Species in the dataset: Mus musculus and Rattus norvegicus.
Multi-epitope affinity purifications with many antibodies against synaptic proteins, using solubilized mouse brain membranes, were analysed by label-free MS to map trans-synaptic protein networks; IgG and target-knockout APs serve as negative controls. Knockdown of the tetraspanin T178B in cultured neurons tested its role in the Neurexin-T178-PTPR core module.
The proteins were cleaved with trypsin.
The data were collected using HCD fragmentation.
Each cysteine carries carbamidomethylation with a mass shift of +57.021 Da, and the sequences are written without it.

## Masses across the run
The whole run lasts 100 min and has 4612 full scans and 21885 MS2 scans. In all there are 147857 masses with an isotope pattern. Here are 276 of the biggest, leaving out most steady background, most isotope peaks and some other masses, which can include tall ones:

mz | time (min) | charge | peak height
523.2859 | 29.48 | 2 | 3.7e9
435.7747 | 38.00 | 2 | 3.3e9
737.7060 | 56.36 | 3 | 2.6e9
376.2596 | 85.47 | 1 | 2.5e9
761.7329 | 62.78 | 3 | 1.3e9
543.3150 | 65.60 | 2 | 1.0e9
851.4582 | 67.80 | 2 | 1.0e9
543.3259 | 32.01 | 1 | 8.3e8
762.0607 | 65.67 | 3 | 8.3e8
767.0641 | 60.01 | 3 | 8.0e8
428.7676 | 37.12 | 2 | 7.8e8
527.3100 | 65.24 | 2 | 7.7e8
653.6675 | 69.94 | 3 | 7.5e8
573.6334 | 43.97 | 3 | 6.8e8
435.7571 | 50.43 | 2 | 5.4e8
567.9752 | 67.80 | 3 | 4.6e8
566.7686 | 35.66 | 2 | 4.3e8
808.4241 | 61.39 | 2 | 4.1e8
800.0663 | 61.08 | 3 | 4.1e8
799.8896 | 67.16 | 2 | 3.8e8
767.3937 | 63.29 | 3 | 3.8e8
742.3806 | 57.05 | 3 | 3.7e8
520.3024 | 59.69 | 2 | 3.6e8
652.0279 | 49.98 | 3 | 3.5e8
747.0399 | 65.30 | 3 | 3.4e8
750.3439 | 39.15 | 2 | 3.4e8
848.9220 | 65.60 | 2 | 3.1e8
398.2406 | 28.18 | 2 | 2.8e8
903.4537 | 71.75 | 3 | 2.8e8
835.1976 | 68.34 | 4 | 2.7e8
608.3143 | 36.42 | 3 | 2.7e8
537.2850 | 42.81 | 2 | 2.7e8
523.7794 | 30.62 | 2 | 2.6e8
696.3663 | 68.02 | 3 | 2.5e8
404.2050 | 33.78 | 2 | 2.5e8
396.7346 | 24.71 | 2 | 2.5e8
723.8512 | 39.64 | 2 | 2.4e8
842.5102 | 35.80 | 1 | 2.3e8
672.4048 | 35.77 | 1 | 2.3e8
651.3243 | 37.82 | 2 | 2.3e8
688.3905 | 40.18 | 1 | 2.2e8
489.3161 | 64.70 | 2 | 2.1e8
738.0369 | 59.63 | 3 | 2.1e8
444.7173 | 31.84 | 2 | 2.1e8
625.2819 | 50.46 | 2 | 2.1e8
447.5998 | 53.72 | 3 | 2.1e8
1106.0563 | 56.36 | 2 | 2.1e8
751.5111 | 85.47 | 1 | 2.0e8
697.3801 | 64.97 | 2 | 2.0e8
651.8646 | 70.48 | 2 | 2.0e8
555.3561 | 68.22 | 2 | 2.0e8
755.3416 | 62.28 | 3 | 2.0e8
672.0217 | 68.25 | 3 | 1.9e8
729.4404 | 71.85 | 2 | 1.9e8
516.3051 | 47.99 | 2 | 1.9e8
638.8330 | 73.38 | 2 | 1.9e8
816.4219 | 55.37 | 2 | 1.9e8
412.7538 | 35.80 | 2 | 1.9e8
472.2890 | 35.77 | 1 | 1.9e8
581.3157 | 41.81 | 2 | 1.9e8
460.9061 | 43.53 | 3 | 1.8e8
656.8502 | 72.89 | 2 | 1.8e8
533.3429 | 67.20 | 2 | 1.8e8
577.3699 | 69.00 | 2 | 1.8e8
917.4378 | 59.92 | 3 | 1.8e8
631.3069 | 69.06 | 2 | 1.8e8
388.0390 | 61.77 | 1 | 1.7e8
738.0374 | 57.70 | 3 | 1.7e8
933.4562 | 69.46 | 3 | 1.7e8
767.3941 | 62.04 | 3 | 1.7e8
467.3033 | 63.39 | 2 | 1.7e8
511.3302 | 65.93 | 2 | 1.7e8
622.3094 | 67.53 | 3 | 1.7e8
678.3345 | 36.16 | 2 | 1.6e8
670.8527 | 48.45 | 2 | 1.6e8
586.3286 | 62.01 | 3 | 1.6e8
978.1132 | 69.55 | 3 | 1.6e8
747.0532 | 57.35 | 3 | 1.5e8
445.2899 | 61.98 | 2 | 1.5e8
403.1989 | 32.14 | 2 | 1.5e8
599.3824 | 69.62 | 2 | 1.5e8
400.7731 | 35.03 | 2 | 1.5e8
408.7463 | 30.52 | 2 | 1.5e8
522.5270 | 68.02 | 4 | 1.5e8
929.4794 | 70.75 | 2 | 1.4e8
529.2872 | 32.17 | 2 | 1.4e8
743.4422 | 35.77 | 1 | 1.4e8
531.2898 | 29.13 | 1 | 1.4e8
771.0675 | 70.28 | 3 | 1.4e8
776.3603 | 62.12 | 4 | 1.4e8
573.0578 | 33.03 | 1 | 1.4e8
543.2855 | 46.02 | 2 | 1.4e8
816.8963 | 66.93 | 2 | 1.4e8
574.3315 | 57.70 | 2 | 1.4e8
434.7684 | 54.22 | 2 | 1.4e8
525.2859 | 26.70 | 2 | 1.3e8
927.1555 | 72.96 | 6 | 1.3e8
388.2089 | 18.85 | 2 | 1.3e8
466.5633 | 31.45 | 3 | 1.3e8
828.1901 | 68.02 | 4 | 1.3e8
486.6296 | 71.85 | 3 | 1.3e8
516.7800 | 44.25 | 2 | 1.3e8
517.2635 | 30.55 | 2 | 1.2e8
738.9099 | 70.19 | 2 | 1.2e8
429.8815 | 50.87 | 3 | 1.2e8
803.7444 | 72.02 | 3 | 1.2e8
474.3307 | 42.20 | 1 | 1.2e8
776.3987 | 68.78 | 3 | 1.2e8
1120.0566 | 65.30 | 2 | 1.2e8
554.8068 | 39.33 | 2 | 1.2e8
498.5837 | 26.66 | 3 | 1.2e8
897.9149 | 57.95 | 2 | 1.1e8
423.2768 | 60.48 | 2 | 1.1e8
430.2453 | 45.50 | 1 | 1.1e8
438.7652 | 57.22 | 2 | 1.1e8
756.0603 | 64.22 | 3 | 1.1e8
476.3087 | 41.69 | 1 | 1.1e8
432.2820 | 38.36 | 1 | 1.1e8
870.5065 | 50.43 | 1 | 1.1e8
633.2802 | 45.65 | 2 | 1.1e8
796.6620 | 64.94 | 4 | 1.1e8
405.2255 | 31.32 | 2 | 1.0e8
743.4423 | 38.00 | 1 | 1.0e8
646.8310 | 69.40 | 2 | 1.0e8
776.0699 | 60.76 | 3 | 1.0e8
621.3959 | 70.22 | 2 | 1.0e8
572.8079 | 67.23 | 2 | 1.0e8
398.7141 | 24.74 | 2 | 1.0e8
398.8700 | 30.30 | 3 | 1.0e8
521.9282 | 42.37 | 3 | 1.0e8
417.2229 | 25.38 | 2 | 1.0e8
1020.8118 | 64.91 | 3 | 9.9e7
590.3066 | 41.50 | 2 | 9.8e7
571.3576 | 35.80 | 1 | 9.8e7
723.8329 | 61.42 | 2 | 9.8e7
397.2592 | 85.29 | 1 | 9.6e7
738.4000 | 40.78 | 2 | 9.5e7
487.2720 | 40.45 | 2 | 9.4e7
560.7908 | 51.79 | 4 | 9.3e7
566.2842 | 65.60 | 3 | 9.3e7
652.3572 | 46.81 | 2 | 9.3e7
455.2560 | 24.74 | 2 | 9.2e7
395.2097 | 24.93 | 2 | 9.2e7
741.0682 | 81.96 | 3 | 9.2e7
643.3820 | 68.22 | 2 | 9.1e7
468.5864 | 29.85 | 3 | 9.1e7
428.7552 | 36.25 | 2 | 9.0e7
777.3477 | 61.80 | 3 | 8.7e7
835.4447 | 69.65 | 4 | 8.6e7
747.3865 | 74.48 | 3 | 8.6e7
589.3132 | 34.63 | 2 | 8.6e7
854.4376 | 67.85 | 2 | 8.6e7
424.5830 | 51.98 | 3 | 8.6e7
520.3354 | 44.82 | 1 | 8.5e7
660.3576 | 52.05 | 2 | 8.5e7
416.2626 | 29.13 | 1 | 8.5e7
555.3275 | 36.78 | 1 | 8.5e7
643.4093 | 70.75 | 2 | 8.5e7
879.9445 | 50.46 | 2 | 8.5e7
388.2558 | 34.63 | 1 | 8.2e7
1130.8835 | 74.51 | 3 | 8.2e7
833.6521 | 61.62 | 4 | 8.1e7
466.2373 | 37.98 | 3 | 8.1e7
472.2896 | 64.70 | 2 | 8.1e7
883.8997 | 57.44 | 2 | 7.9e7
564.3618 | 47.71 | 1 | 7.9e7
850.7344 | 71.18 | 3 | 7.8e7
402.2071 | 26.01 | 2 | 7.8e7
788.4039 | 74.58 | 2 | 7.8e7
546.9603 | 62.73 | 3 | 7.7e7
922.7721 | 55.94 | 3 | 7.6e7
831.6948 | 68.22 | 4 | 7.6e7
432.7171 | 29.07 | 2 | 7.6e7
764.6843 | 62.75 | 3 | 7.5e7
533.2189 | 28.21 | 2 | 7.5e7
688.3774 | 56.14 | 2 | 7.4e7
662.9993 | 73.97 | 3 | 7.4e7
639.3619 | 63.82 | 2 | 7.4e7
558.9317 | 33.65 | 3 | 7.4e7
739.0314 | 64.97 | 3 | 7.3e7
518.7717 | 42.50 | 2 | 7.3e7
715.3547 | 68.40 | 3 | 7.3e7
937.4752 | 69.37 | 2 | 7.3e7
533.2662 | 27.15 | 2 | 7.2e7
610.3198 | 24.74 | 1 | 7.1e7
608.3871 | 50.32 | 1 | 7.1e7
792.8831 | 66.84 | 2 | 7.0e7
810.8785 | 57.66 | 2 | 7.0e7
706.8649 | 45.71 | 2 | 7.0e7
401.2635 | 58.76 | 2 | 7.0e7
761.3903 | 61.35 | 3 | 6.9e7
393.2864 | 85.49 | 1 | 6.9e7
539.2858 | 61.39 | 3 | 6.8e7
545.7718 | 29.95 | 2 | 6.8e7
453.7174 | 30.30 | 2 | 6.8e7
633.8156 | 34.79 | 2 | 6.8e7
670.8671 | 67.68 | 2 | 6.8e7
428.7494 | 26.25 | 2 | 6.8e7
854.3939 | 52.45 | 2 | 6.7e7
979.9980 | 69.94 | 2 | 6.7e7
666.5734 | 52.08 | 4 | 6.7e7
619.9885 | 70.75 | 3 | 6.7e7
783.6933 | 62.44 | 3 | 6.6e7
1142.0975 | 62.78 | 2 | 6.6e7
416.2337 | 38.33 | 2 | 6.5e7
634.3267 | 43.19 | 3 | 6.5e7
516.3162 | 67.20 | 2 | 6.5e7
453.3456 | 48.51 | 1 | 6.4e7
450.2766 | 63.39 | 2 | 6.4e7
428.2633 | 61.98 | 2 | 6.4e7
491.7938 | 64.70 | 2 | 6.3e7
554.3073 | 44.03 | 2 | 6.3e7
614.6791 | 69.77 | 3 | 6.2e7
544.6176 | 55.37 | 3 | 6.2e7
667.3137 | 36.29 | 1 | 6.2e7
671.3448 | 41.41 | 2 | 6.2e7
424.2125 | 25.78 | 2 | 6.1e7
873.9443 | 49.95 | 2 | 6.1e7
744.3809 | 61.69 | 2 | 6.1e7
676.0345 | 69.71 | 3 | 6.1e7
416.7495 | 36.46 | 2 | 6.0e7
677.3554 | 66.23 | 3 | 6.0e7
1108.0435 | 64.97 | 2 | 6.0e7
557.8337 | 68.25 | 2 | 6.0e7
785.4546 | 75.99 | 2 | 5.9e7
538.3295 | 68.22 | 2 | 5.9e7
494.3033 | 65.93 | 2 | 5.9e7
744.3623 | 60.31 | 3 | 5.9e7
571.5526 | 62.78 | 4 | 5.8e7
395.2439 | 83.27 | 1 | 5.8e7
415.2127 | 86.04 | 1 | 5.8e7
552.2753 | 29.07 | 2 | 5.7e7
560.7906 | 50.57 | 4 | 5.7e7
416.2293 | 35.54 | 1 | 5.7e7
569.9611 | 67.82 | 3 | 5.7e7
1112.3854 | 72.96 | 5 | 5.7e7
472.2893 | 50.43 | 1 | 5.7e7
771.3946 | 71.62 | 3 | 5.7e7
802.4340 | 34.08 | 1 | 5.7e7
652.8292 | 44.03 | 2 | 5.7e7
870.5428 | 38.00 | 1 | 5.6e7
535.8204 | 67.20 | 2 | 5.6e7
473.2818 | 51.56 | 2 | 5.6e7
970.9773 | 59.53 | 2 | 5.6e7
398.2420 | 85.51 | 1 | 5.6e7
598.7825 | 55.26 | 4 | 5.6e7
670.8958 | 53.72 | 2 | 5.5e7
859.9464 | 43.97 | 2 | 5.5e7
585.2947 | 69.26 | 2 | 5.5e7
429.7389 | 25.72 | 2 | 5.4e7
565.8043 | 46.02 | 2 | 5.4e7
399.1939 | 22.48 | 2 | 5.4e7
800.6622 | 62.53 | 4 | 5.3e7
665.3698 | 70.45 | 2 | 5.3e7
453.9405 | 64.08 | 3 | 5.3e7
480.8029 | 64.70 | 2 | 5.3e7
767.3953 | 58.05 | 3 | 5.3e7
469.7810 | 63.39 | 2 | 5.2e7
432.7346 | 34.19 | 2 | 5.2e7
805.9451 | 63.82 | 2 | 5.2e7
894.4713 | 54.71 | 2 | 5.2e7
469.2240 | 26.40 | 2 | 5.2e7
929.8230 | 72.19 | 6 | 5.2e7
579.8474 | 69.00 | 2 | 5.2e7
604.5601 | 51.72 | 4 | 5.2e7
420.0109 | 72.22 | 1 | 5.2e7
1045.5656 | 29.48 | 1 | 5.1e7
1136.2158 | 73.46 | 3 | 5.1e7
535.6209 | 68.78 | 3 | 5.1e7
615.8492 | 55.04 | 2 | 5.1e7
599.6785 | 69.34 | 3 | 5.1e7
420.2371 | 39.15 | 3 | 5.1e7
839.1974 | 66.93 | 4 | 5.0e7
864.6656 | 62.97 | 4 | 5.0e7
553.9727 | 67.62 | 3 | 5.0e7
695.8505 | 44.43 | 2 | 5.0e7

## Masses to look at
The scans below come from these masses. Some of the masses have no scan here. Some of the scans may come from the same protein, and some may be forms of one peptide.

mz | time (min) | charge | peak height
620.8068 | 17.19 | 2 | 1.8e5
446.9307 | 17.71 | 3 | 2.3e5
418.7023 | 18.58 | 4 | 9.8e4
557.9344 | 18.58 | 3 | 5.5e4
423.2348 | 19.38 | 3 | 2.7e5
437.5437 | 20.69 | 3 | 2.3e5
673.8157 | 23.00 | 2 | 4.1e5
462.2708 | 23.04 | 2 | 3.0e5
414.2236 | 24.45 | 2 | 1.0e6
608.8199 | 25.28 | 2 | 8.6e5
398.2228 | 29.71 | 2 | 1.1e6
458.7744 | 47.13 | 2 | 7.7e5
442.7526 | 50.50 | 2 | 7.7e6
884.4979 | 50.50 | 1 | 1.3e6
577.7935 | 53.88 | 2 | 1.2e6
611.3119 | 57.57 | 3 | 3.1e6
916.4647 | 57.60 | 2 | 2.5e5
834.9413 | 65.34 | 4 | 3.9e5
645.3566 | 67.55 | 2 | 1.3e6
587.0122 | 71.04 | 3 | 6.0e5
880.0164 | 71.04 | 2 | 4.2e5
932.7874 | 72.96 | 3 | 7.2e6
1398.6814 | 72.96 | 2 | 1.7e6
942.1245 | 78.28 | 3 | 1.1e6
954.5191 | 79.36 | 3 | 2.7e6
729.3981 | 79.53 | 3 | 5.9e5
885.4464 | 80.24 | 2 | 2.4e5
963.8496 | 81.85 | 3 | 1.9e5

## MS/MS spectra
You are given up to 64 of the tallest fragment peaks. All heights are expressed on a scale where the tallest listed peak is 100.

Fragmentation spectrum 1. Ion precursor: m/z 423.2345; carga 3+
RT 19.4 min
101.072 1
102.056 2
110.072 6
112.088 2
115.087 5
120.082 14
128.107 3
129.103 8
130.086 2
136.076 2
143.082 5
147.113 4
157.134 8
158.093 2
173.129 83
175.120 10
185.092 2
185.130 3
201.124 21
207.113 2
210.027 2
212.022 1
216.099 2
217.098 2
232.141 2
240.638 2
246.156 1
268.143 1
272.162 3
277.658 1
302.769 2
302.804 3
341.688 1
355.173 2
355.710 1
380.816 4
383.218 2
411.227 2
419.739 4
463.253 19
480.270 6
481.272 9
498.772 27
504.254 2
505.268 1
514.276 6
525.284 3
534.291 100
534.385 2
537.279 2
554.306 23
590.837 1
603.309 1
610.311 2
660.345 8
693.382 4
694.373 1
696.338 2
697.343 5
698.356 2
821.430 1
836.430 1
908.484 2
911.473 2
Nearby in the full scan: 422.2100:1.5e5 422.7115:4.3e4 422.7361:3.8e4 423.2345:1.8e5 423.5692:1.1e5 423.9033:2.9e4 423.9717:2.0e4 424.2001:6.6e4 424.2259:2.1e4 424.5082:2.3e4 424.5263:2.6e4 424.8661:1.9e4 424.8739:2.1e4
Fragment ions: y1 (175.120), y2 (232.141), y5 (554.306), y5²⁺ (277.658), y6²⁺ (355.710), y7²⁺ (419.739), y8²⁺ (463.253), y9²⁺ (498.772), y10²⁺ (534.291), y11²⁺ (590.837), b2 (201.124), b3 (272.162), y1-NH3 (158.093), y5-NH3 (537.279), y6-NH3 (693.382), y7-NH3 (821.430), y7-NH3²⁺ (411.227), y10-H2O²⁺ (525.284), a2 (173.129), int AA-CO (115.087), int AA (143.082), int LA-CO (157.134), int LA (185.130), int SQ (216.099), imm(Q) (101.072), imm(R-NH3) (112.088)
Hits:
1. SLAASQRPPQGR | 0.99
Source protein: Dolichol-phosphate mannosyltransferase subunit 1 (rCG_32280, A6JXN6, Rattus norvegicus)

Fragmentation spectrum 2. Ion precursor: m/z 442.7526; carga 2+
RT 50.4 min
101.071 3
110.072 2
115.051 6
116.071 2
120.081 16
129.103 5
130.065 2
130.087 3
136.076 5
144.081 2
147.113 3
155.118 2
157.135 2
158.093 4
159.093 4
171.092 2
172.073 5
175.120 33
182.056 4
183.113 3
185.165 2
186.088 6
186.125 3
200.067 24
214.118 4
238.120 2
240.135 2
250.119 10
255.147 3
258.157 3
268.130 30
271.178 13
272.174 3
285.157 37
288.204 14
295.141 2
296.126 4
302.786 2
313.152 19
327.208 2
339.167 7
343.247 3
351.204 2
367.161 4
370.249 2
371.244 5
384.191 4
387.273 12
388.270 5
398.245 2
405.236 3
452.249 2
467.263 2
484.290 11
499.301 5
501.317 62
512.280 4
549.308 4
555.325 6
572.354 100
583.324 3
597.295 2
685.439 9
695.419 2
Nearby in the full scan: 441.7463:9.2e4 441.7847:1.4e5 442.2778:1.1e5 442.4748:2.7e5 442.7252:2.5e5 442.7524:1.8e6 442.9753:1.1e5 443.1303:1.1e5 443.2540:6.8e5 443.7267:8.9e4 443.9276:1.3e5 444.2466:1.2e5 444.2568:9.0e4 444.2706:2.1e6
Fragment ions: y1 (175.120), y2 (288.204), y3 (387.273), y4 (501.317), y5 (572.354), y6 (685.439), b2 (200.067), b3 (313.152), b4 (384.191), y1-NH3 (158.093), y2-NH3 (271.178), y3-NH3 (370.249), y4-NH3 (484.290), y5-NH3 (555.325), b2-H2O (182.056), b3-H2O (295.141), b3-NH3 (296.126), b4-NH3 (367.161), a2 (172.073), a3 (285.157), int AN (186.088), int NV-CO (186.125), int NV (214.118)
Hits:
1. [Formyl]-GNLANVIR | 0.85
Source protein: ADP/ATP translocase 1 (Slc25a4, Q05962, Rattus norvegicus) (or a close relative)

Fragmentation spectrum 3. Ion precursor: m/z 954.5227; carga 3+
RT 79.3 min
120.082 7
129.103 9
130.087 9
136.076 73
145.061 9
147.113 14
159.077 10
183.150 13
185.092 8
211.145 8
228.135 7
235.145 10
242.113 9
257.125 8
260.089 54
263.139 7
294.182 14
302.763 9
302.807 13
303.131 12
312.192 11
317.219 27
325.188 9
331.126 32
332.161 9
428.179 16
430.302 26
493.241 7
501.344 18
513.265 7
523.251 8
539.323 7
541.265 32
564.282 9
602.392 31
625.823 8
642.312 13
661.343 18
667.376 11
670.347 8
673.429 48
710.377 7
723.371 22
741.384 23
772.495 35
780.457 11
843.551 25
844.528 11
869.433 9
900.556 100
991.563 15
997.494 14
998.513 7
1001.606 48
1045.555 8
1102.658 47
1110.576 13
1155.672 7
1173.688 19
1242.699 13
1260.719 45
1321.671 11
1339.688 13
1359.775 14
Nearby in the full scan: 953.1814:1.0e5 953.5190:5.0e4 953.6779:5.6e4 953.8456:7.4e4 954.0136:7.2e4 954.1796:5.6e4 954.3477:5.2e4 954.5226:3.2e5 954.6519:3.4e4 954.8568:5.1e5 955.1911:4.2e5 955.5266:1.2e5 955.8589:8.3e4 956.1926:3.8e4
Fragment ions: y1 (147.113), y3 (317.219), y4 (430.302), y5 (501.344), y6 (602.392), y7 (673.429), y8 (772.495), y10 (900.556), y11 (1001.606), y12 (1102.658), y13 (1173.688), y14 (1260.719), y15 (1359.775), b2 (145.061), b3 (260.089), b4 (331.126), b5 (428.179), b6 (541.265), b7 (642.312), b8 (741.384), b9 (869.433), b10 (997.494), b11 (1110.576), b14 (1339.688), y1-H2O (129.103), y1-NH3 (130.087), y13-H2O (1155.672), y14-H2O (1242.699), b6-H2O (523.251), b8-H2O (723.371), b14-H2O (1321.671), a4 (303.131), a6 (513.265), int GT (159.077), int PI-CO (183.150), int PI (211.145), int VQ (228.135), int YV-CO (235.145), int QQ (257.125), int YV (263.139), int PIT-H2O (294.182), int PIT (312.192), int PITVQ (539.323), int PITVQQ (667.376), imm(Y) (136.076)
Hits:
1. SGDAPITVQQLGTAYVSATTGAVATALGLK | 0.99
Source protein: Sideroflexin-3 (Sfxn3, Q9JHY2, Rattus norvegicus)

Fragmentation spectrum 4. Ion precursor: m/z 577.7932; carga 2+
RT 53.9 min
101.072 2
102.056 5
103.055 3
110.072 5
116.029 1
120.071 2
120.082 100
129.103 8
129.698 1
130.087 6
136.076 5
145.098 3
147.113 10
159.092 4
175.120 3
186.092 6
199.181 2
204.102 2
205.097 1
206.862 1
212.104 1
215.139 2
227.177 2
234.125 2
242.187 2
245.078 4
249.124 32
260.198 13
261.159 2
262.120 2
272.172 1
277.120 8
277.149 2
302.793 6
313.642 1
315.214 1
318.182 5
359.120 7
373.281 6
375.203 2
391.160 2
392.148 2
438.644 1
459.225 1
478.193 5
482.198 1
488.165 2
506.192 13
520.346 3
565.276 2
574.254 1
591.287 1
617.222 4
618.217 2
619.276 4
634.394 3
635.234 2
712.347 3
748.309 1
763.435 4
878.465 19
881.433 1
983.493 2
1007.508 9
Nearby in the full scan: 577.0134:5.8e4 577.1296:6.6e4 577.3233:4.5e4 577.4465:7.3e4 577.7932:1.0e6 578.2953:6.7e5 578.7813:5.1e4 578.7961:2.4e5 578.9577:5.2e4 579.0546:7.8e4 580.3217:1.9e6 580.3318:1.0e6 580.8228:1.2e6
Fragment ions: y1 (147.113), y2 (260.198), y3 (373.281), y4 (520.346), y5 (634.394), y6 (763.435), y7 (878.465), y8 (1007.508), b2 (277.120), b3 (392.148), b5 (635.234), y1-H2O (129.103), y1-NH3 (130.087), y2-H2O (242.187), b5-H2O (617.222), a2 (249.124), int IL-CO (199.181), int IL (227.177), int NF-CO (234.125), int ED (245.078), int FI (261.159), int NF (262.120), int DEN (359.120), int NFI (375.203), int ENF (391.160), int EDEN (488.165), int DENF (506.192), imm(E) (102.056), imm(F) (120.082)
Hits:
1. FEDENFILK | 0.99
Source protein: Peptidyl-prolyl cis-trans isomerase A (Ppia, P10111, Rattus norvegicus)

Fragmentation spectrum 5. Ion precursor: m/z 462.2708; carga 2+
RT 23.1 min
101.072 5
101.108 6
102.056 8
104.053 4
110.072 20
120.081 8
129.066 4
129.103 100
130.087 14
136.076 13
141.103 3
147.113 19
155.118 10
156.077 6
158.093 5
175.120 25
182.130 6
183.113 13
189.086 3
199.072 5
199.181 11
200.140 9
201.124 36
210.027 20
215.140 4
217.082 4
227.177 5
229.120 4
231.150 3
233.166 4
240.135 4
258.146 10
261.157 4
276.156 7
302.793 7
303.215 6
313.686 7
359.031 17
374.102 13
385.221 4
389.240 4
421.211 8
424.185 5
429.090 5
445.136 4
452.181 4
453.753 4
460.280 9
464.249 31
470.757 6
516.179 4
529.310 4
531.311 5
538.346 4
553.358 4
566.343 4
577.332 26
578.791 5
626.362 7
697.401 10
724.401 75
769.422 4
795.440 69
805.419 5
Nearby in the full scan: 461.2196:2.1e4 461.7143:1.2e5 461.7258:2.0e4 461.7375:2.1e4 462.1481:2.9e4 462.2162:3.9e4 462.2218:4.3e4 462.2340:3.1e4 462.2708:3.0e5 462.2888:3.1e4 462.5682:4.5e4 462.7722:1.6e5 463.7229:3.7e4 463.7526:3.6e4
Fragment ions: y1 (175.120), y4 (464.249), y5 (577.332), y6 (724.401), y7 (795.440), b2 (200.140), y1-NH3 (158.093), b2-H2O (182.130), b2-NH3 (183.113), a1 (101.108), precursor-NH3²⁺ (453.753), imm(F) (120.081)
Hits:
1. KAFITSTR | 0.99
Source protein: Syntaxin-6 (Stx6, Q9JKK1, Mus musculus)

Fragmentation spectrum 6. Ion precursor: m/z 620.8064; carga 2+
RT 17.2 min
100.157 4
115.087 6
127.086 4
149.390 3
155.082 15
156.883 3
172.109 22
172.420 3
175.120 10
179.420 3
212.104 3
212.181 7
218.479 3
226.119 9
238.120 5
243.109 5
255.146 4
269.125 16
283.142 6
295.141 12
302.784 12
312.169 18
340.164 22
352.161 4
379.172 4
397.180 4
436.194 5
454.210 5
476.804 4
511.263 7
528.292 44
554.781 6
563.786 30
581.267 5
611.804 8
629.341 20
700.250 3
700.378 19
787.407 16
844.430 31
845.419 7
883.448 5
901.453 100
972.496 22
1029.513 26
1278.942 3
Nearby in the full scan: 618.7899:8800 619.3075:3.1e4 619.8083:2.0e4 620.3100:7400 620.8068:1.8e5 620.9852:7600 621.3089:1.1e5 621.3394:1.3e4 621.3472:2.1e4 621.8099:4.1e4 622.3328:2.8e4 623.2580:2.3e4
Fragment ions: y1 (175.120), y5 (528.292), y6 (629.341), y7 (700.378), y8 (787.407), y9 (844.430), y10 (901.453), y11 (972.496), y12 (1029.513), y13²⁺ (563.786), b3 (212.104), b4 (269.125), b5 (340.164), b6 (397.180), b7 (454.210), y5-NH3 (511.263), y10-H2O (883.448), y13-H2O²⁺ (554.781), b6-H2O (379.172), b7-H2O (436.194), a5 (312.169), precursor-H2O²⁺ (611.804), int GP-CO (127.086), int GP (155.082), int PGA (226.119), int GAGG (243.109), int GPGA (283.142)
Hits:
1. GGPGAGGSATPGAQR | 0.99
Source protein: XK-related protein 6 (Xkr6, E9Q6C8, Mus musculus)

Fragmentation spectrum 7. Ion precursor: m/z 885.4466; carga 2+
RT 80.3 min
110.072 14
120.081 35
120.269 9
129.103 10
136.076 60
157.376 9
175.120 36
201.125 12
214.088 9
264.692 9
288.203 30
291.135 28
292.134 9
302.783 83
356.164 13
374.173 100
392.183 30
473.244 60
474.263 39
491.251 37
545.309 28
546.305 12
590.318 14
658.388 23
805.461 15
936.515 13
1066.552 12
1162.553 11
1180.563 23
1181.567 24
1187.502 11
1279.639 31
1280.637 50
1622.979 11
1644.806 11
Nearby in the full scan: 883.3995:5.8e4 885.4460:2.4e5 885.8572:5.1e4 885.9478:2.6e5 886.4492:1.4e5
Fragment ions: y1 (175.120), y2 (288.203), y4 (474.263), y5 (545.309), y6 (658.388), y7 (805.461), y8 (936.515), y10 (1180.563), y11 (1279.639), b2 (291.135), b3 (392.183), b4 (491.251), b5 (590.318), y10-H2O (1162.553), b3-H2O (374.173), b4-H2O (473.244), int TV (201.125), imm(F) (120.081), imm(Y) (136.076), y10+i (1181.567)
Hits:
1. [Formyl]-VYTVVDEMFLAGEIR | 0.90
Source protein: AP-2 complex subunit sigma (Ap2s1, P62743, Mus musculus)

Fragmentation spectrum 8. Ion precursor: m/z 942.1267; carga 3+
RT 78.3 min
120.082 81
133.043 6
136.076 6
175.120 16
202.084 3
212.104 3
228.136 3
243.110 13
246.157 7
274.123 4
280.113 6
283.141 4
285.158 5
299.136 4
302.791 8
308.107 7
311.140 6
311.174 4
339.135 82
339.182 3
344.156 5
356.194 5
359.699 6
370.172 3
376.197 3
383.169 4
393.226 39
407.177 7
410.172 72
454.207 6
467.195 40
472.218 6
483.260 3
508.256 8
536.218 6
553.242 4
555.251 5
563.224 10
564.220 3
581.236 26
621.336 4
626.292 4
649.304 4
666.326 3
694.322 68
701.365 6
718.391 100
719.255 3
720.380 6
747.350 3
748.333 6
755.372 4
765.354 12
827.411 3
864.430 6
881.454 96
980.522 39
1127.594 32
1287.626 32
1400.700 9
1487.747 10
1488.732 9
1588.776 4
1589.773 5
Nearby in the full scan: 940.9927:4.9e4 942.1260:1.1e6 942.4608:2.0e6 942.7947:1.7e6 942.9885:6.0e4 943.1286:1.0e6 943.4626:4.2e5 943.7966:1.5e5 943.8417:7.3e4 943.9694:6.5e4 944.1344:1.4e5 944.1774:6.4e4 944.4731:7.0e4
Fragment ions: y1 (175.120), y2 (246.157), y3 (393.226), y4 (508.256), y5 (621.336), y5²⁺ (311.174), y6 (718.391), y6²⁺ (359.699), y7 (881.454), y8 (980.522), y9 (1127.594), y10 (1287.626), y11 (1400.700), y12 (1487.747), y13 (1588.776), b2 (339.135), b3 (410.172), b4 (467.195), b5 (581.236), b6 (694.322), b7 (765.354), y3-NH3 (376.197), y6-NH3 (701.365), y7-NH3 (864.430), b5-H2O (563.224), b7-H2O (747.350), b7-NH3 (748.333), a2 (311.140), a5 (553.242), a6 (666.326), int SGG (202.084), int NL (228.136), int AGN (243.110), int LC (274.123), int CF-CO (280.113), int GNL (285.158), int CF (308.107), int AGNL (356.194), int CFV (407.177), imm(F) (120.082), imm(C(cam)) (133.043), imm(Y) (136.076), y13+i (1589.773)
Hits:
1. [Formyl]-YFAGNLASGGAAGATSLCFVYPLDFAR | 0.90
Source protein: ADP/ATP translocase 1 (Slc25a4, Q05962, Rattus norvegicus) (or a close relative)

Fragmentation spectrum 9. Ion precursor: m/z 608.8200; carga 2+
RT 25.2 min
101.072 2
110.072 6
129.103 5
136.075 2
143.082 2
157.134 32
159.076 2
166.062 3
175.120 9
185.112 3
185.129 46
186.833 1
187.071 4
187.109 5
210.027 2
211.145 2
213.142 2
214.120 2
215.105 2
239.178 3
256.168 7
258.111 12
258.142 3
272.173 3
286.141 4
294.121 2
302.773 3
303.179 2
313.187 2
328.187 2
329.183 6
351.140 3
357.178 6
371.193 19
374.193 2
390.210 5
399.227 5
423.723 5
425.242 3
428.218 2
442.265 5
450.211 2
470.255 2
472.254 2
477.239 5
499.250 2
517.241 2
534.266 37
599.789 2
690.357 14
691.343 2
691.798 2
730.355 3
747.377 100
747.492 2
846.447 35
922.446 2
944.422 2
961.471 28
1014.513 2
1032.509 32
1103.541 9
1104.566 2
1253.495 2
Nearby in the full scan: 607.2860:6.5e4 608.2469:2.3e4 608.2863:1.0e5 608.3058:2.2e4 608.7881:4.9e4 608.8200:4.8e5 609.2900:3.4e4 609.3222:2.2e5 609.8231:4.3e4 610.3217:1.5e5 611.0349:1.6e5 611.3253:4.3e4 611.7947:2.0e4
Fragment ions: y1 (175.120), y2 (303.179), y3 (390.210), y4 (477.239), y5 (534.266), y6 (690.357), y7 (747.377), y7²⁺ (374.193), y8 (846.447), y8²⁺ (423.723), y9 (961.471), y10 (1032.509), y11 (1103.541), b2 (185.129), b3 (256.168), b4 (371.193), b5 (470.255), y5-NH3 (517.241), y7-NH3 (730.355), y10-H2O (1014.513), a2 (157.134), a5 (442.265), int AA (143.082), int AD-CO (159.076), int AD (187.071), int DV-CO (187.109), int GK[Formyl] (214.120), int DV (215.105), int AAD (258.111), int ADV (286.141), int VGK[Formyl] (313.187), int AADV (357.178), int DVGK[Formyl] (428.218), imm(Q) (101.072)
Hits:
1. LAADVGK[Formyl]GSSQR | 0.90
Source protein: ADP/ATP translocase 1 (Slc25a4, Q05962, Rattus norvegicus)

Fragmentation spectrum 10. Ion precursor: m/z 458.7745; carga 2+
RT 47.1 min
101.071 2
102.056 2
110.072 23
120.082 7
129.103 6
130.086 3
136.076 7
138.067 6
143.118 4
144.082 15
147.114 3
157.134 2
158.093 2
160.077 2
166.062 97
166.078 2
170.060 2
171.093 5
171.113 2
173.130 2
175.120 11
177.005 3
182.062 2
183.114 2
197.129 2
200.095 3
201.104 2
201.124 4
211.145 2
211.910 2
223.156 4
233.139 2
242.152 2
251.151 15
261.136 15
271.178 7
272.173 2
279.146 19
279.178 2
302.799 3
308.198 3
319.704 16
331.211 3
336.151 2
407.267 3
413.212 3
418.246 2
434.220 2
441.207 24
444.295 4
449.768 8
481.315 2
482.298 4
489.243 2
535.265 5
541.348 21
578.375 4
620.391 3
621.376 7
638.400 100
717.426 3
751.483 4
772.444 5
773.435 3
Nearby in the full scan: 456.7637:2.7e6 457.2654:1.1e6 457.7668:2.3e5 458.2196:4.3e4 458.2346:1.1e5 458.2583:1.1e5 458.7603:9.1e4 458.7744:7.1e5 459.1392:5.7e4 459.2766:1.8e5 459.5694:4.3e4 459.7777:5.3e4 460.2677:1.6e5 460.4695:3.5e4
Fragment ions: y1 (175.120), y3 (331.211), y4 (444.295), y5 (541.348), y5²⁺ (271.178), y6 (638.400), y6²⁺ (319.704), y7 (751.483), b1 (166.062), b2 (279.146), y1-NH3 (158.093), y6-NH3 (621.376), b2-H2O (261.136), a1 (138.067), a2 (251.151), precursor-H2O²⁺ (449.768), int LP (211.145), int LPP (308.198), int PPLV (407.267), imm(H) (110.072)
Hits:
1. [Formyl]-HLPPLVGR | 0.90
Source protein: Sideroflexin-3 (Sfxn3, Q9JHY2, Rattus norvegicus)

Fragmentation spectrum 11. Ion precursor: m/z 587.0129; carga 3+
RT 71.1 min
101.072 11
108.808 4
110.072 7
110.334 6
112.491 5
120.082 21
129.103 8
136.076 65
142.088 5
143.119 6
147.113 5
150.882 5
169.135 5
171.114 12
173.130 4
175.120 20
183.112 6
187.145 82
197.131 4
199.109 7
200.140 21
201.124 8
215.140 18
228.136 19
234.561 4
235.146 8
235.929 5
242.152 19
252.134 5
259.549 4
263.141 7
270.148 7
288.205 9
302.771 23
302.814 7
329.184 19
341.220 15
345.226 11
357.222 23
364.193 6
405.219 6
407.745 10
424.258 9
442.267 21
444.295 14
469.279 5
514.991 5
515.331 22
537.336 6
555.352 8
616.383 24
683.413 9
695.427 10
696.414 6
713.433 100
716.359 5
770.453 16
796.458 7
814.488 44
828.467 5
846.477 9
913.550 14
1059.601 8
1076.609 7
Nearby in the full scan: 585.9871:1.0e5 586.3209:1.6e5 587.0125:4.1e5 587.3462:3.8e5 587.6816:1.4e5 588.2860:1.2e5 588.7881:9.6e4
Fragment ions: y1 (175.120), y2 (288.205), y3 (345.226), y4 (444.295), y5 (515.331), y6 (616.383), y7 (713.433), y7²⁺ (357.222), y8 (814.488), y8²⁺ (407.745), y9 (913.550), y10 (1076.609), b2 (215.140), b3 (329.184), b4 (442.267), b5 (555.352), b6 (683.413), b7 (846.477), y7-H2O (695.427), y7-NH3 (696.414), b2-H2O (197.131), b4-H2O (424.258), b5-H2O (537.336), b7-H2O (828.467), a2 (187.145), int AV-CO (143.119), int AV (171.114), int VT-CO (173.130), int VT-H2O (183.112), int TP (199.109), int IN-CO (200.140), int VT (201.124), int IN (228.136), int YV-CO (235.146), int LQ (242.152), int PTA-H2O (252.134), int YV (263.141), int PTA (270.148), int INI (341.220), int NILQ (469.279), imm(Q) (101.072), imm(Y) (136.076)
Hits:
1. TINILQYVTPTAVGIR | 0.99
Source protein: XK-related protein 6 (Xkr6, E9Q6C8, Mus musculus)

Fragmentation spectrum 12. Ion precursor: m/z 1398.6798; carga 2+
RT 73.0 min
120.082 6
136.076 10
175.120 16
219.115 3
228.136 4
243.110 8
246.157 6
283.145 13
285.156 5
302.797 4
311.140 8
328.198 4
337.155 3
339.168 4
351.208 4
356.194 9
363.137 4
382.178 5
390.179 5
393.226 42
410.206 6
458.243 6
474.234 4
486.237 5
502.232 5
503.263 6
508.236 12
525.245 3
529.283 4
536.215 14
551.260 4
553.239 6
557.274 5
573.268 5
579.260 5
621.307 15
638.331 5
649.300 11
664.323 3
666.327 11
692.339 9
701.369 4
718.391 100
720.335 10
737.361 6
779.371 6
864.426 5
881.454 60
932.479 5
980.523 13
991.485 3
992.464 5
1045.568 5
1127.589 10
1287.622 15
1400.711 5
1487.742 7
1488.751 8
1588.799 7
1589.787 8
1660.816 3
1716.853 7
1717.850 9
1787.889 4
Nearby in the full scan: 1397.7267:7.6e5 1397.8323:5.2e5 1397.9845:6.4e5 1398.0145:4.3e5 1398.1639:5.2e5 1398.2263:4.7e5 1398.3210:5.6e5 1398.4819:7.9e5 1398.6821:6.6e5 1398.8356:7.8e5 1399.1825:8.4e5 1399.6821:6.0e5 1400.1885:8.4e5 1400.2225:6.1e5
Relative to scan 8, this peptide measures about 28.01 Da lighter. Recurring here: that scan's y6, y7, y8, y9, y10, y11, y12 and y13.
Fragment ions: y1 (175.120), y2 (246.157), y3 (393.226), y6 (718.391), y7 (881.454), y8 (980.523), y9 (1127.589), y10 (1287.622), y11 (1400.711), y12 (1487.742), y13 (1588.799), y15 (1716.853), y16 (1787.889), b2 (311.140), b3 (382.178), b5 (553.239), b6 (666.327), b7 (737.361), y6-NH3 (701.369), y7-NH3 (864.426), b5-NH3 (536.215), b6-NH3 (649.300), b7-NH3 (720.335), a2 (283.145), a5 (525.245), a6 (638.331), int FA (219.115), int NL (228.136), int AGN (243.110), int GNL (285.156), int AGNL (356.194), int FAGN (390.179), int FVY (410.206), imm(F) (120.082), imm(Y) (136.076), y12+i (1488.751), y15+i (1717.850)
Hits:
1. YFAGNLASGGAAGATSLCFVYPLDFAR | 0.99
Source protein: ADP/ATP translocase 1 (Slc25a4, Q05962, Rattus norvegicus) (or a close relative)

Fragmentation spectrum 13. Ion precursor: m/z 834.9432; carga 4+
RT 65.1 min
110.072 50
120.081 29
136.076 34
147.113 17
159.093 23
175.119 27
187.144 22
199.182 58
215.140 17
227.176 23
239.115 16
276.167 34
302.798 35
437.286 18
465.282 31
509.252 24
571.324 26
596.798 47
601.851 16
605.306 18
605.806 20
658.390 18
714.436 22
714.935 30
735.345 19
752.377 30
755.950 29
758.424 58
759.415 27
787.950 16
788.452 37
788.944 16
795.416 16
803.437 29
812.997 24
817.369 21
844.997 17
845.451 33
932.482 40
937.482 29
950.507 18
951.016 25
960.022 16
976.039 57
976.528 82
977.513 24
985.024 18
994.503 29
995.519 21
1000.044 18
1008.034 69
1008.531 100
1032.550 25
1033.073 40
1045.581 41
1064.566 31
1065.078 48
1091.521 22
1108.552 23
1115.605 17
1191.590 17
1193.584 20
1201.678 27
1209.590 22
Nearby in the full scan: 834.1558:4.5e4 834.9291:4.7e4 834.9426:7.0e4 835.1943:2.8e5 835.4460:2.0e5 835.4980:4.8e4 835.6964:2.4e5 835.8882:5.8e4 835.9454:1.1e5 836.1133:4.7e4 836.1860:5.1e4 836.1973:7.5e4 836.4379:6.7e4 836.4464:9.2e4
Fragment ions: no ion series assigned
Hits: not identified

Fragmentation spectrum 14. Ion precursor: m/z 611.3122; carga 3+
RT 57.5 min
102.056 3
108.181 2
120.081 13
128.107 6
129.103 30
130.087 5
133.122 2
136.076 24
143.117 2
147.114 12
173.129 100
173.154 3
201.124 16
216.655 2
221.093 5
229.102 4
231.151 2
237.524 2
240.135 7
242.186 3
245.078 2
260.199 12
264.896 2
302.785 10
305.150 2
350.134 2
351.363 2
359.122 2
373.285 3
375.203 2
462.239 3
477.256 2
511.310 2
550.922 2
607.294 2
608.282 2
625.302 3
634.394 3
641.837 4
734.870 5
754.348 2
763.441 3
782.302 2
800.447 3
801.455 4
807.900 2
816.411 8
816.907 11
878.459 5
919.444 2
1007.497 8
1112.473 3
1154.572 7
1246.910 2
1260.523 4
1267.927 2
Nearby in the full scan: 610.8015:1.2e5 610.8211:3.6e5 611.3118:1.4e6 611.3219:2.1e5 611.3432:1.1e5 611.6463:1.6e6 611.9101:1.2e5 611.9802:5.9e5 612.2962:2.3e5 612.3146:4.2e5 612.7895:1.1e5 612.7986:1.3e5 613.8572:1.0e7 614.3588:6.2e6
Compared with scan 4, this peptide measures about 677.34 Da heavier. The peaks in common include scan 4's y1, y2, y3, y5, y6, y7 and y8.
Fragment ions: y1 (147.114), y2 (260.199), y3 (373.285), y5 (634.394), y6 (763.441), y7 (878.459), y8 (1007.497), y9 (1154.572), y10²⁺ (641.837), y12²⁺ (734.870), y13²⁺ (816.411), b2 (201.124), y1-H2O (129.103), y1-NH3 (130.087), y2-H2O (242.186), y13-NH3²⁺ (807.900), a2 (173.129), int YG (221.093), int ED (245.078), int YGE (350.134), int DEN (359.122), int NFI (375.203), int GEKF (462.239), imm(E) (102.056), imm(F) (120.081), imm(Y) (136.076), y13²⁺+i (816.907)
Hits:
1. SIYGEKFEDENFILK | 0.99
Source protein: Peptidyl-prolyl cis-trans isomerase A (Ppia, P10111, Rattus norvegicus)

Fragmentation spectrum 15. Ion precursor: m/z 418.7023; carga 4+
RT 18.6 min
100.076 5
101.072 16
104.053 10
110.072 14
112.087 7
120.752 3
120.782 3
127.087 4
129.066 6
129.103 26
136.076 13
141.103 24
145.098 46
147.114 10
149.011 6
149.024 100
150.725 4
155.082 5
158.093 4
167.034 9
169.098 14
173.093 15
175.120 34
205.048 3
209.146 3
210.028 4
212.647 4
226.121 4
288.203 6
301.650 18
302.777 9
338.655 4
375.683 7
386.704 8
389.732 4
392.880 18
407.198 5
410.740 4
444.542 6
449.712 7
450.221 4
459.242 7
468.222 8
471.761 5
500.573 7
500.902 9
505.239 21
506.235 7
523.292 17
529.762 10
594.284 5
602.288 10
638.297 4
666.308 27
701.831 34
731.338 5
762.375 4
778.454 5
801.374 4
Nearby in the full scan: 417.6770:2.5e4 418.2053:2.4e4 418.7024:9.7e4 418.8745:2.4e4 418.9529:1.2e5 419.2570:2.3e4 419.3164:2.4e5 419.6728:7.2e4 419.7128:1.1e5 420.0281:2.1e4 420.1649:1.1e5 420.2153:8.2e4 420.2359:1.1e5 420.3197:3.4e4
Fragment ions: y1 (175.120), y5 (505.239), y6 (602.288), y6²⁺ (301.650), y9²⁺ (529.762), y10²⁺ (594.284), y12²⁺ (666.308), y12³⁺ (444.542), y13²⁺ (701.831), y13³⁺ (468.222), y14³⁺ (500.573), y14⁴⁺ (375.683), b2 (173.093), y1-NH3 (158.093), b2-H2O (155.082), a2 (145.098), int AG-CO (101.072), int AG (129.066), int AP-CO (141.103), int AP (169.098), int PAG (226.121), imm(H) (110.072), imm(R-NH3) (112.087), imm(Y) (136.076)
Hits:
1. TAPAGSEYRHPGASDR | 0.99
Source protein: Pleiotropic regulator 1 (Plrg1, Q9WUC8, Rattus norvegicus)

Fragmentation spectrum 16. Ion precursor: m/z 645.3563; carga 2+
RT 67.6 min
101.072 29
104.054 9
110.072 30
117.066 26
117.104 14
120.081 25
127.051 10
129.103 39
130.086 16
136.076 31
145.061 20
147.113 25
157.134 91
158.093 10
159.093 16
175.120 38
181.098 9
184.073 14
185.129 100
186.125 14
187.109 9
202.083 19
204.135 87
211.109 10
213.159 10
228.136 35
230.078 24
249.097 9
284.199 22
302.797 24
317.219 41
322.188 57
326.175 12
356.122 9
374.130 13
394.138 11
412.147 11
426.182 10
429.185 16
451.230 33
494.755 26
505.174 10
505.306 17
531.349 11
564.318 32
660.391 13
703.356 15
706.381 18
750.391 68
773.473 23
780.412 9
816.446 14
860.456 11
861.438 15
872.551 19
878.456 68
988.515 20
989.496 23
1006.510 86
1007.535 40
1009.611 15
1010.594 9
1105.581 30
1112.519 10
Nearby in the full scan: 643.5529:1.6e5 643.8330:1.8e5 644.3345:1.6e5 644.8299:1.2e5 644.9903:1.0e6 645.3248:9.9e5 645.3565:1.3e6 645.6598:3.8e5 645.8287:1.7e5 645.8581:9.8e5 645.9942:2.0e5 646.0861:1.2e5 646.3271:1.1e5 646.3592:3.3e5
Fragment ions: y1 (175.120), y2 (322.188), y3 (451.230), y4 (564.318), y5 (750.391), y6 (878.456), y7 (1006.510), y8 (1105.581), b2 (185.129), b3 (284.199), y1-NH3 (158.093), y6-H2O (860.456), y6-NH3 (861.438), y7-H2O (988.515), y7-NH3 (989.496), y7-H2O²⁺ (494.755), a2 (157.134), int LV (213.159), int VQ (228.136), imm(Q) (101.072), imm(F) (120.081), imm(W) (159.093)
Hits:
1. ALVQQWLEFR | 0.99
Source protein: Eukaryotic translation elongation factor 1 epsilon-1 (Eef1e1, A0A8I6AE61, Rattus norvegicus)
Likely also present: GSNDMQYQHVIETLIGK, 3+, precursor 644.99. Ions: b2 (145.061), y1 (147.113), y2 (204.135), y3 (317.219), b4 (374.130), b5 (505.174), y5 (531.349), y6 (660.391), y8 (872.551), y9 (1009.611)

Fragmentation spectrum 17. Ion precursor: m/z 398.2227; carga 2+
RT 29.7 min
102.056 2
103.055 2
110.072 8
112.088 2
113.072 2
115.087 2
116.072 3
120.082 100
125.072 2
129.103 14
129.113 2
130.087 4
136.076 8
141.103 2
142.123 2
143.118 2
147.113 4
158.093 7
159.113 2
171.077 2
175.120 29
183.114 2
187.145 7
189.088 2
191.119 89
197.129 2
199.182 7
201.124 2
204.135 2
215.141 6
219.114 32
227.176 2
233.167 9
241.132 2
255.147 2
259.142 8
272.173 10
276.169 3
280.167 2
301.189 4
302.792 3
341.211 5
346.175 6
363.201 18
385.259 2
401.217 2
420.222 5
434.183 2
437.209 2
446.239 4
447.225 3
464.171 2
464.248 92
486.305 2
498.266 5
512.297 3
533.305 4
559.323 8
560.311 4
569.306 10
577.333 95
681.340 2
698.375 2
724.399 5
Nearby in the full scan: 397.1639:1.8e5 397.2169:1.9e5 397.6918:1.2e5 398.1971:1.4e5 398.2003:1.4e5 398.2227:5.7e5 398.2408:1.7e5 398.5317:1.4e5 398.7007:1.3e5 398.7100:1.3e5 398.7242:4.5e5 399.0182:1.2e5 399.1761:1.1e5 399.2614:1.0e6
Against scan 5, the neutral mass is about 128.10 Da lighter. Recurring here: that scan's y1, y4, y5 and y6.
Fragment ions: y1 (175.120), y2 (276.169), y3 (363.201), y4 (464.248), y5 (577.333), y6 (724.399), b2 (219.114), y1-NH3 (158.093), y2-NH3 (259.142), y3-NH3 (346.175), y4-H2O (446.239), y4-NH3 (447.225), y5-H2O (559.323), y5-NH3 (560.311), y5-H2O²⁺ (280.167), a2 (191.119), int TS-H2O (171.077), int IT-CO (187.145), int TS (189.088), int IT-H2O (197.129), int IT (215.141), imm(R-NH3) (112.088), imm(F) (120.082), imm(R) (129.113)
Hits:
1. AFITSTR | 0.99
Source protein: Syntaxin-6 (Stx6, Q9JKK1, Mus musculus)

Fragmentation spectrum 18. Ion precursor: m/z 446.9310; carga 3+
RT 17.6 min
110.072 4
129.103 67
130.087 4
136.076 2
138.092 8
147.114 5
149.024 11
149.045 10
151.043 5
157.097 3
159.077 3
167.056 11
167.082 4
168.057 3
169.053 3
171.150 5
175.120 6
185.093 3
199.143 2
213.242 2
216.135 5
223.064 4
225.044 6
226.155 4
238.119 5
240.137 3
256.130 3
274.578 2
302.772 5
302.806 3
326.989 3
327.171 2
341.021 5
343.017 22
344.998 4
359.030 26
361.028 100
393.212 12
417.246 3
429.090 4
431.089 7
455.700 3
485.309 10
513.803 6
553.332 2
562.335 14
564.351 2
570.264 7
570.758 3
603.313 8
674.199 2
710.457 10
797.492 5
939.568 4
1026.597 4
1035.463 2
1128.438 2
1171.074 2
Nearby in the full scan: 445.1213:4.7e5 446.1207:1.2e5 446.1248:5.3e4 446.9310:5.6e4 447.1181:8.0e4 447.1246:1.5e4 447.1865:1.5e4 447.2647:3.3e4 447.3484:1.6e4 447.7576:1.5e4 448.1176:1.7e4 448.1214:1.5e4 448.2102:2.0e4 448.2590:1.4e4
Fragment ions: y1 (147.114), y5 (485.309), y7 (710.457), y8 (797.492), y10 (939.568), y11 (1026.597), y11²⁺ (513.803), y12²⁺ (562.335), b2 (216.135), b3²⁺ (157.097), y1-H2O (129.103), y1-NH3 (130.087)
Hits:
1. SKPSAASPKPGALK | 0.90
Source protein: Microtubule-associated protein 1B (Map1b, P15205, Rattus norvegicus)

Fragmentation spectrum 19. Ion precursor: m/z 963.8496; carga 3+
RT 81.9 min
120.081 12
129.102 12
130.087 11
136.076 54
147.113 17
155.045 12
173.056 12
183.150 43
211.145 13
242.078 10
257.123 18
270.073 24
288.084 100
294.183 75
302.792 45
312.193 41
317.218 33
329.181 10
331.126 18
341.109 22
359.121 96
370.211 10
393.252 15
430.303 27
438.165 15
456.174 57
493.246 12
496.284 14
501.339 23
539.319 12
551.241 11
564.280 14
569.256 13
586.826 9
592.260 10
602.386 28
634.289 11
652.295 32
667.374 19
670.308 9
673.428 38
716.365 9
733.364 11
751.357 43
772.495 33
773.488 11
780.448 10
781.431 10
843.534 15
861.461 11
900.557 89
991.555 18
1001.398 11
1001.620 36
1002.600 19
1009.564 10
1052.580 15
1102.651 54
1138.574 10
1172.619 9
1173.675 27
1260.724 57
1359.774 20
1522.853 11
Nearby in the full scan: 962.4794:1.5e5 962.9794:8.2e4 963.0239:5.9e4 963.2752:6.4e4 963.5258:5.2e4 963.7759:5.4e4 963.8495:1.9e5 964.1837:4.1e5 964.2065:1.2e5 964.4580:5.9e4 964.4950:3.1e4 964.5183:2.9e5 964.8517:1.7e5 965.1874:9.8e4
Against scan 3, the neutral mass is about 27.98 Da heavier. Shared peaks include scan 3's y6, y7, y8, y10, y12, y13, y14 and y15. Moved by the same mass: scan 3's b6 to 569.256, b7 to 670.308, b11 to 1138.574.
Fragment ions: y1 (147.113), y3 (317.218), y4 (430.303), y5 (501.339), y6 (602.386), y7 (673.428), y8 (772.495), y9 (843.534), y10 (900.557), y12 (1102.651), y13 (1173.675), y14 (1260.724), y15 (1359.774), y16 (1522.853), b2 (173.056), b3 (288.084), b4 (359.121), b5 (456.174), b6 (569.256), b7 (670.308), b11 (1138.574), y1-H2O (129.102), y1-NH3 (130.087), y22-NH3²⁺ (1052.580), b2-H2O (155.045), b3-H2O (270.073), b4-H2O (341.109), b5-H2O (438.165), b6-H2O (551.241), b7-H2O (652.295), b8-H2O (751.357), a4 (331.126), int PI-CO (183.150), int PI (211.145), int QQ (257.123), int PIT-H2O (294.183), int PIT (312.193), int TVQ (329.181), int QQL (370.211), int PITVQ (539.319), imm(Y) (136.076)
Hits:
1. [Formyl]-SGDAPITVQQLGTAYVSATTGAVATALGLK | 0.85
Source protein: Sideroflexin-3 (Sfxn3, Q9JHY2, Rattus norvegicus)

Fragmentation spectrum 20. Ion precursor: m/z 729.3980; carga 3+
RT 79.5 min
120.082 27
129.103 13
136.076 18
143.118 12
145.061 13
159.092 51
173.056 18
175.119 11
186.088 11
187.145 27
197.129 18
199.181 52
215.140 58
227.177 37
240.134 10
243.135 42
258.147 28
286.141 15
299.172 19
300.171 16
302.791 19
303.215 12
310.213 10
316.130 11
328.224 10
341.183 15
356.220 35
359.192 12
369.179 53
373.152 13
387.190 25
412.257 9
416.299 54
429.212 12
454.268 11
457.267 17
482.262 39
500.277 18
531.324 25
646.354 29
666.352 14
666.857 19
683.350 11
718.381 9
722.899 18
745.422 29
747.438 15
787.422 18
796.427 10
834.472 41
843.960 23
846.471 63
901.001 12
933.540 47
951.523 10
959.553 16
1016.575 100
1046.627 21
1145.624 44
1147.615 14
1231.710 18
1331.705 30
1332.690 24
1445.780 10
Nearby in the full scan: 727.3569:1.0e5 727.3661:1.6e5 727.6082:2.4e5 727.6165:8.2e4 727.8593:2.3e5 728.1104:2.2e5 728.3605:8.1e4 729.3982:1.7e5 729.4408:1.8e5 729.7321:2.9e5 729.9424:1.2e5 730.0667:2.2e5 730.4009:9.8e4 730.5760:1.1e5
Fragment ions: y2 (303.215), y3 (416.299), y4 (531.324), y5 (646.354), y6 (745.422), y7 (846.471), y8 (959.553), y9 (1016.575), y10 (1145.624), y11 (1331.705), y11²⁺ (666.352), y12²⁺ (722.899), y13²⁺ (787.422), y14²⁺ (843.960), b2 (173.056), b3 (286.141), b4 (387.190), b5 (500.277), y1-H2O (129.103), b4-H2O (369.179), b5-H2O (482.262), a2 (145.061), a3 (258.147), a4 (359.192), int LT-CO (187.145), int LT-H2O (197.129), int LI-CO (199.181), int LT (215.140), int LI (227.177), int IE (243.135), int LW (300.171), int LTL-H2O (310.213), int WE (316.130), int LTL (328.224), int LIE (356.220), int WEG (373.152), int ELW (429.212), int TLIE (457.267), imm(W) (159.092), y11²⁺+i (666.857)
Hits:
1. N[Deamidated]GLTLIELWEGLTVDDIRK | 0.98
Source protein: Succinyl-CoA:3-ketoacid coenzyme A transferase 1, mitochondrial (Oxct1, B2GV06, Rattus norvegicus)

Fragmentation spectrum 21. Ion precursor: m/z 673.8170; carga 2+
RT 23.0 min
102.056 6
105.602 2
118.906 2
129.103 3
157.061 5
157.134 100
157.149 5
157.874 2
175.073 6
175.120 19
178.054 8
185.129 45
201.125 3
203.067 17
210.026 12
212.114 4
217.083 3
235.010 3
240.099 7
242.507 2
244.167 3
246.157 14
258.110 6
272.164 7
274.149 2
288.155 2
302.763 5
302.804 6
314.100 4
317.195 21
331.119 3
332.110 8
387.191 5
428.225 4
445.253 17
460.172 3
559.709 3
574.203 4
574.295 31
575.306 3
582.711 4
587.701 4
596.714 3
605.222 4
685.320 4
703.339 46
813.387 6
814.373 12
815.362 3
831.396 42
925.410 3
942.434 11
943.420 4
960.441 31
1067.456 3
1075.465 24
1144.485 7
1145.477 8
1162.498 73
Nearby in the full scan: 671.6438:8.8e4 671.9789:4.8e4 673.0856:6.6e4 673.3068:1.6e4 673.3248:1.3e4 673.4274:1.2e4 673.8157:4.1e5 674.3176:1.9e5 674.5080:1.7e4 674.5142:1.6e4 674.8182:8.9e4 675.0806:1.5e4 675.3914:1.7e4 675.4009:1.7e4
Fragment ions: y1 (175.120), y2 (246.157), y3 (317.195), y4 (445.253), y5 (574.295), y6 (703.339), y7 (831.396), y8 (960.441), y9 (1075.465), y10 (1162.498), b2 (185.129), b3 (272.164), b4 (387.191), y4-NH3 (428.225), y6-H2O (685.320), y7-H2O (813.387), y7-NH3 (814.373), y8-H2O (942.434), y8-NH3 (943.420), y10-H2O (1144.485), y10-NH3 (1145.477), a2 (157.134), a3 (244.167), int SD-CO (175.073), int LS (201.125), int SD (203.067), int EQ-H2O (240.099), int EQ (258.110), int SDE-H2O (314.100), int SDE (332.110), int SDEQ (460.172), imm(E) (102.056)
Hits:
1. ALSDEQEEQAAR | 0.99
Source protein: PHD finger protein 24 (Phf24, A0A8I6GMB9, Rattus norvegicus)

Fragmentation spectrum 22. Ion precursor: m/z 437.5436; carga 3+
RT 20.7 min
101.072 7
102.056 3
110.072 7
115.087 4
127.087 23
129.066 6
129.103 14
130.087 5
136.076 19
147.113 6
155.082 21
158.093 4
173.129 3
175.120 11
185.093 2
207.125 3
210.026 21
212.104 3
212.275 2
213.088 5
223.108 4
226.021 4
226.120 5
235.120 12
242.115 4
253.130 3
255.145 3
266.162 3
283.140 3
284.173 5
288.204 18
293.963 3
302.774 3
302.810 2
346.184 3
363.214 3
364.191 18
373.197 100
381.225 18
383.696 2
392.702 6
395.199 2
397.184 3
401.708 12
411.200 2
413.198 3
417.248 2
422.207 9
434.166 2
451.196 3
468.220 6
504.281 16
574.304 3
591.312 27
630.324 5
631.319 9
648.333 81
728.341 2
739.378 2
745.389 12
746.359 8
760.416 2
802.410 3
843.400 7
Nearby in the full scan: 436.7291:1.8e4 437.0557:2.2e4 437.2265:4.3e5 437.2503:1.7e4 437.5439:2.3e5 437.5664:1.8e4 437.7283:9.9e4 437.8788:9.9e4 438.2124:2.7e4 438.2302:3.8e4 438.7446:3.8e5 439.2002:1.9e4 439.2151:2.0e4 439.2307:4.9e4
Fragment ions: y1 (147.113), y2 (284.173), y3 (381.225), y5 (631.319), y6 (746.359), y7 (843.400), y7²⁺ (422.207), b2 (155.082), b3 (283.140), b4 (397.184), b5 (468.220), y1-H2O (129.103), y1-NH3 (130.087), y2-H2O (266.162), y3-H2O (363.214), y6-H2O (728.341), y7-H2O²⁺ (413.198), b5-NH3 (451.196), a2 (127.087), a3 (255.145), int PQNA (411.200), imm(Q) (101.072), imm(H) (110.072), imm(Y) (136.076)
Hits:
1. GPQNAPDSYPHK | 0.99
Source protein: Pleiotropic regulator 1 (Plrg1, Q9WUC8, Rattus norvegicus)
Likely also present: AGPGSSELR, 2+, precursor 437.23. Ions: b2 (129.066), y1 (175.120), b3 (226.120), y2 (288.204), y3 (417.248), y4 (504.281), y5 (591.312), y6 (648.333), y7 (745.389), y8 (802.410)

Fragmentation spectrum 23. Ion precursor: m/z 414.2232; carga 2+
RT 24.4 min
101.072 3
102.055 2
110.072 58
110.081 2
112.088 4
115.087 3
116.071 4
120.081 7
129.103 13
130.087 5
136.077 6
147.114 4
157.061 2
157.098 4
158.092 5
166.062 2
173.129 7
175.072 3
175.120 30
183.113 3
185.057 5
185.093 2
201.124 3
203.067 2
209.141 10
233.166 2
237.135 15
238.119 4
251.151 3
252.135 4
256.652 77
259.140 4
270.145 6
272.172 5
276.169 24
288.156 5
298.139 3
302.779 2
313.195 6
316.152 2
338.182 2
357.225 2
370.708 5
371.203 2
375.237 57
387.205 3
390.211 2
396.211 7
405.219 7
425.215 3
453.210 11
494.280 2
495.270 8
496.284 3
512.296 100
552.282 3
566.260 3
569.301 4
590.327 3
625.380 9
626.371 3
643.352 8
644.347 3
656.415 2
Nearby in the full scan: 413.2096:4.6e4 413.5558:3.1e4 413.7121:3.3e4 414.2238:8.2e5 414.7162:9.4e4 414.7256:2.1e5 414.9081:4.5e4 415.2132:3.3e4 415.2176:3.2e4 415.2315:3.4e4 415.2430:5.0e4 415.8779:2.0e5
Fragment ions: y1 (175.120), y2 (276.169), y3 (375.237), y4 (512.296), y4²⁺ (256.652), y5 (625.380), y5²⁺ (313.195), b2 (203.067), b3 (316.152), b4 (453.210), b5 (552.282), y1-NH3 (158.092), y2-NH3 (259.140), y3-H2O (357.225), y4-H2O (494.280), y4-NH3 (495.270), b2-H2O (185.057), b3-H2O (298.139), a2 (175.072), a3 (288.156), a4 (425.215), precursor-H2O²⁺ (405.219), int SI-CO (173.129), int SI-H2O (183.113), int SI (201.124), int HV-CO (209.141), int HV (237.135), int IH (251.151), int SIH (338.182), imm(H) (110.072), imm(R-NH3) (112.088)
Hits:
1. [Formyl]-SSIHVTR | 0.75
2. SS[Formyl]IHVTR | 0.15
The fragments leave the site open.
Source protein: Sideroflexin-3 (Sfxn3, Q9JHY2, Rattus norvegicus)

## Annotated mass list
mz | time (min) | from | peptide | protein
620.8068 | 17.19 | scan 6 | GGPGAGGSATPGAQR | Xkr6
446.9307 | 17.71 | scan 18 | SKPSAASPKPGALK | Map1b
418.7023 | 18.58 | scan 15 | TAPAGSEYRHPGASDR | Plrg1
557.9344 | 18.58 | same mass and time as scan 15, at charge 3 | TAPAGSEYRHPGASDR | Plrg1
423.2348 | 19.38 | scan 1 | SLAASQRPPQGR | Dolichol-phosphate mannosyltransferase subunit 1 (A6JXN6)
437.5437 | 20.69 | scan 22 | GPQNAPDSYPHK | Plrg1
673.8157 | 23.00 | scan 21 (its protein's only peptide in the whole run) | ALSDEQEEQAAR | Phf24 (rests on one peptide)
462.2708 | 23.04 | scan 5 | KAFITSTR | Stx6
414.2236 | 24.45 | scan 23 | [Formyl]-SSIHVTR (site uncertain) | Sfxn3
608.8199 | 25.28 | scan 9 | LAADVGK[Formyl]GSSQR | Slc25a4
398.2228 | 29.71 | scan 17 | AFITSTR | Stx6
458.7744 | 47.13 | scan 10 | [Formyl]-HLPPLVGR | Sfxn3
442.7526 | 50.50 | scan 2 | [Formyl]-GNLANVIR | Slc25a4 (or a close relative)
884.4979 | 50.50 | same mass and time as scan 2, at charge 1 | [Formyl]-GNLANVIR | Slc25a4 (or a close relative)
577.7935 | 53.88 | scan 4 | FEDENFILK | Ppia
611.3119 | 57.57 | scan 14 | SIYGEKFEDENFILK | Ppia
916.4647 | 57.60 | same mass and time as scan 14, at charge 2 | SIYGEKFEDENFILK | Ppia
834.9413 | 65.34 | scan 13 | unlabelled | -
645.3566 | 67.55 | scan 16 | ALVQQWLEFR | Eef1e1
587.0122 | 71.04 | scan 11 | TINILQYVTPTAVGIR | Xkr6
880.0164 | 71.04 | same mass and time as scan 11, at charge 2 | TINILQYVTPTAVGIR | Xkr6
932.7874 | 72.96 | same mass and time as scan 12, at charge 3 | YFAGNLASGGAAGATSLCFVYPLDFAR | Slc25a4 (or a close relative)
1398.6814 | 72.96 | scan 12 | YFAGNLASGGAAGATSLCFVYPLDFAR | Slc25a4 (or a close relative)
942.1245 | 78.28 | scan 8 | [Formyl]-YFAGNLASGGAAGATSLCFVYPLDFAR | Slc25a4 (or a close relative)
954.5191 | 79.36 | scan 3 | SGDAPITVQQLGTAYVSATTGAVATALGLK | Sfxn3
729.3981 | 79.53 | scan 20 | N[Deamidated]GLTLIELWEGLTVDDIRK | Oxct1
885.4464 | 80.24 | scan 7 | [Formyl]-VYTVVDEMFLAGEIR | Ap2s1
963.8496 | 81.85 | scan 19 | [Formyl]-SGDAPITVQQLGTAYVSATTGAVATALGLK | Sfxn3

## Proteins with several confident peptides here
- Scans 2, 8, 9 and 12: 3 peptides of ADP/ATP translocase 1 (Slc25a4, Q05962, Rattus norvegicus). These scans cover residues 73-80, 112-138 and 141-152 of its 298 residues. 2 of the peptides could also come from a close relative.
- Scans 3, 10, 19 and 23: 3 peptides of Sideroflexin-3 (Sfxn3, Q9JHY2, Rattus norvegicus). These scans cover residues 136-165, 170-177 and 290-296 of its 321 residues.
- Scans 4 and 14: 2 peptides of Peptidyl-prolyl cis-trans isomerase A (Ppia, P10111, Rattus norvegicus). These scans cover residues 77-91 of its 164 residues.
- Scans 5 and 17: 2 peptides of Syntaxin-6 (Stx6, Q9JKK1, Mus musculus). These scans cover residues 89-96 of its 255 residues.
- Scans 6 and 11: 2 peptides of XK-related protein 6 (Xkr6, E9Q6C8, Mus musculus). These scans cover residues 215-229 and 606-621 of its 638 residues.
- Scans 15 and 22: 2 peptides of Pleiotropic regulator 1 (Plrg1, Q9WUC8, Rattus norvegicus). These scans cover residues 69-80 and 141-156 of its 514 residues.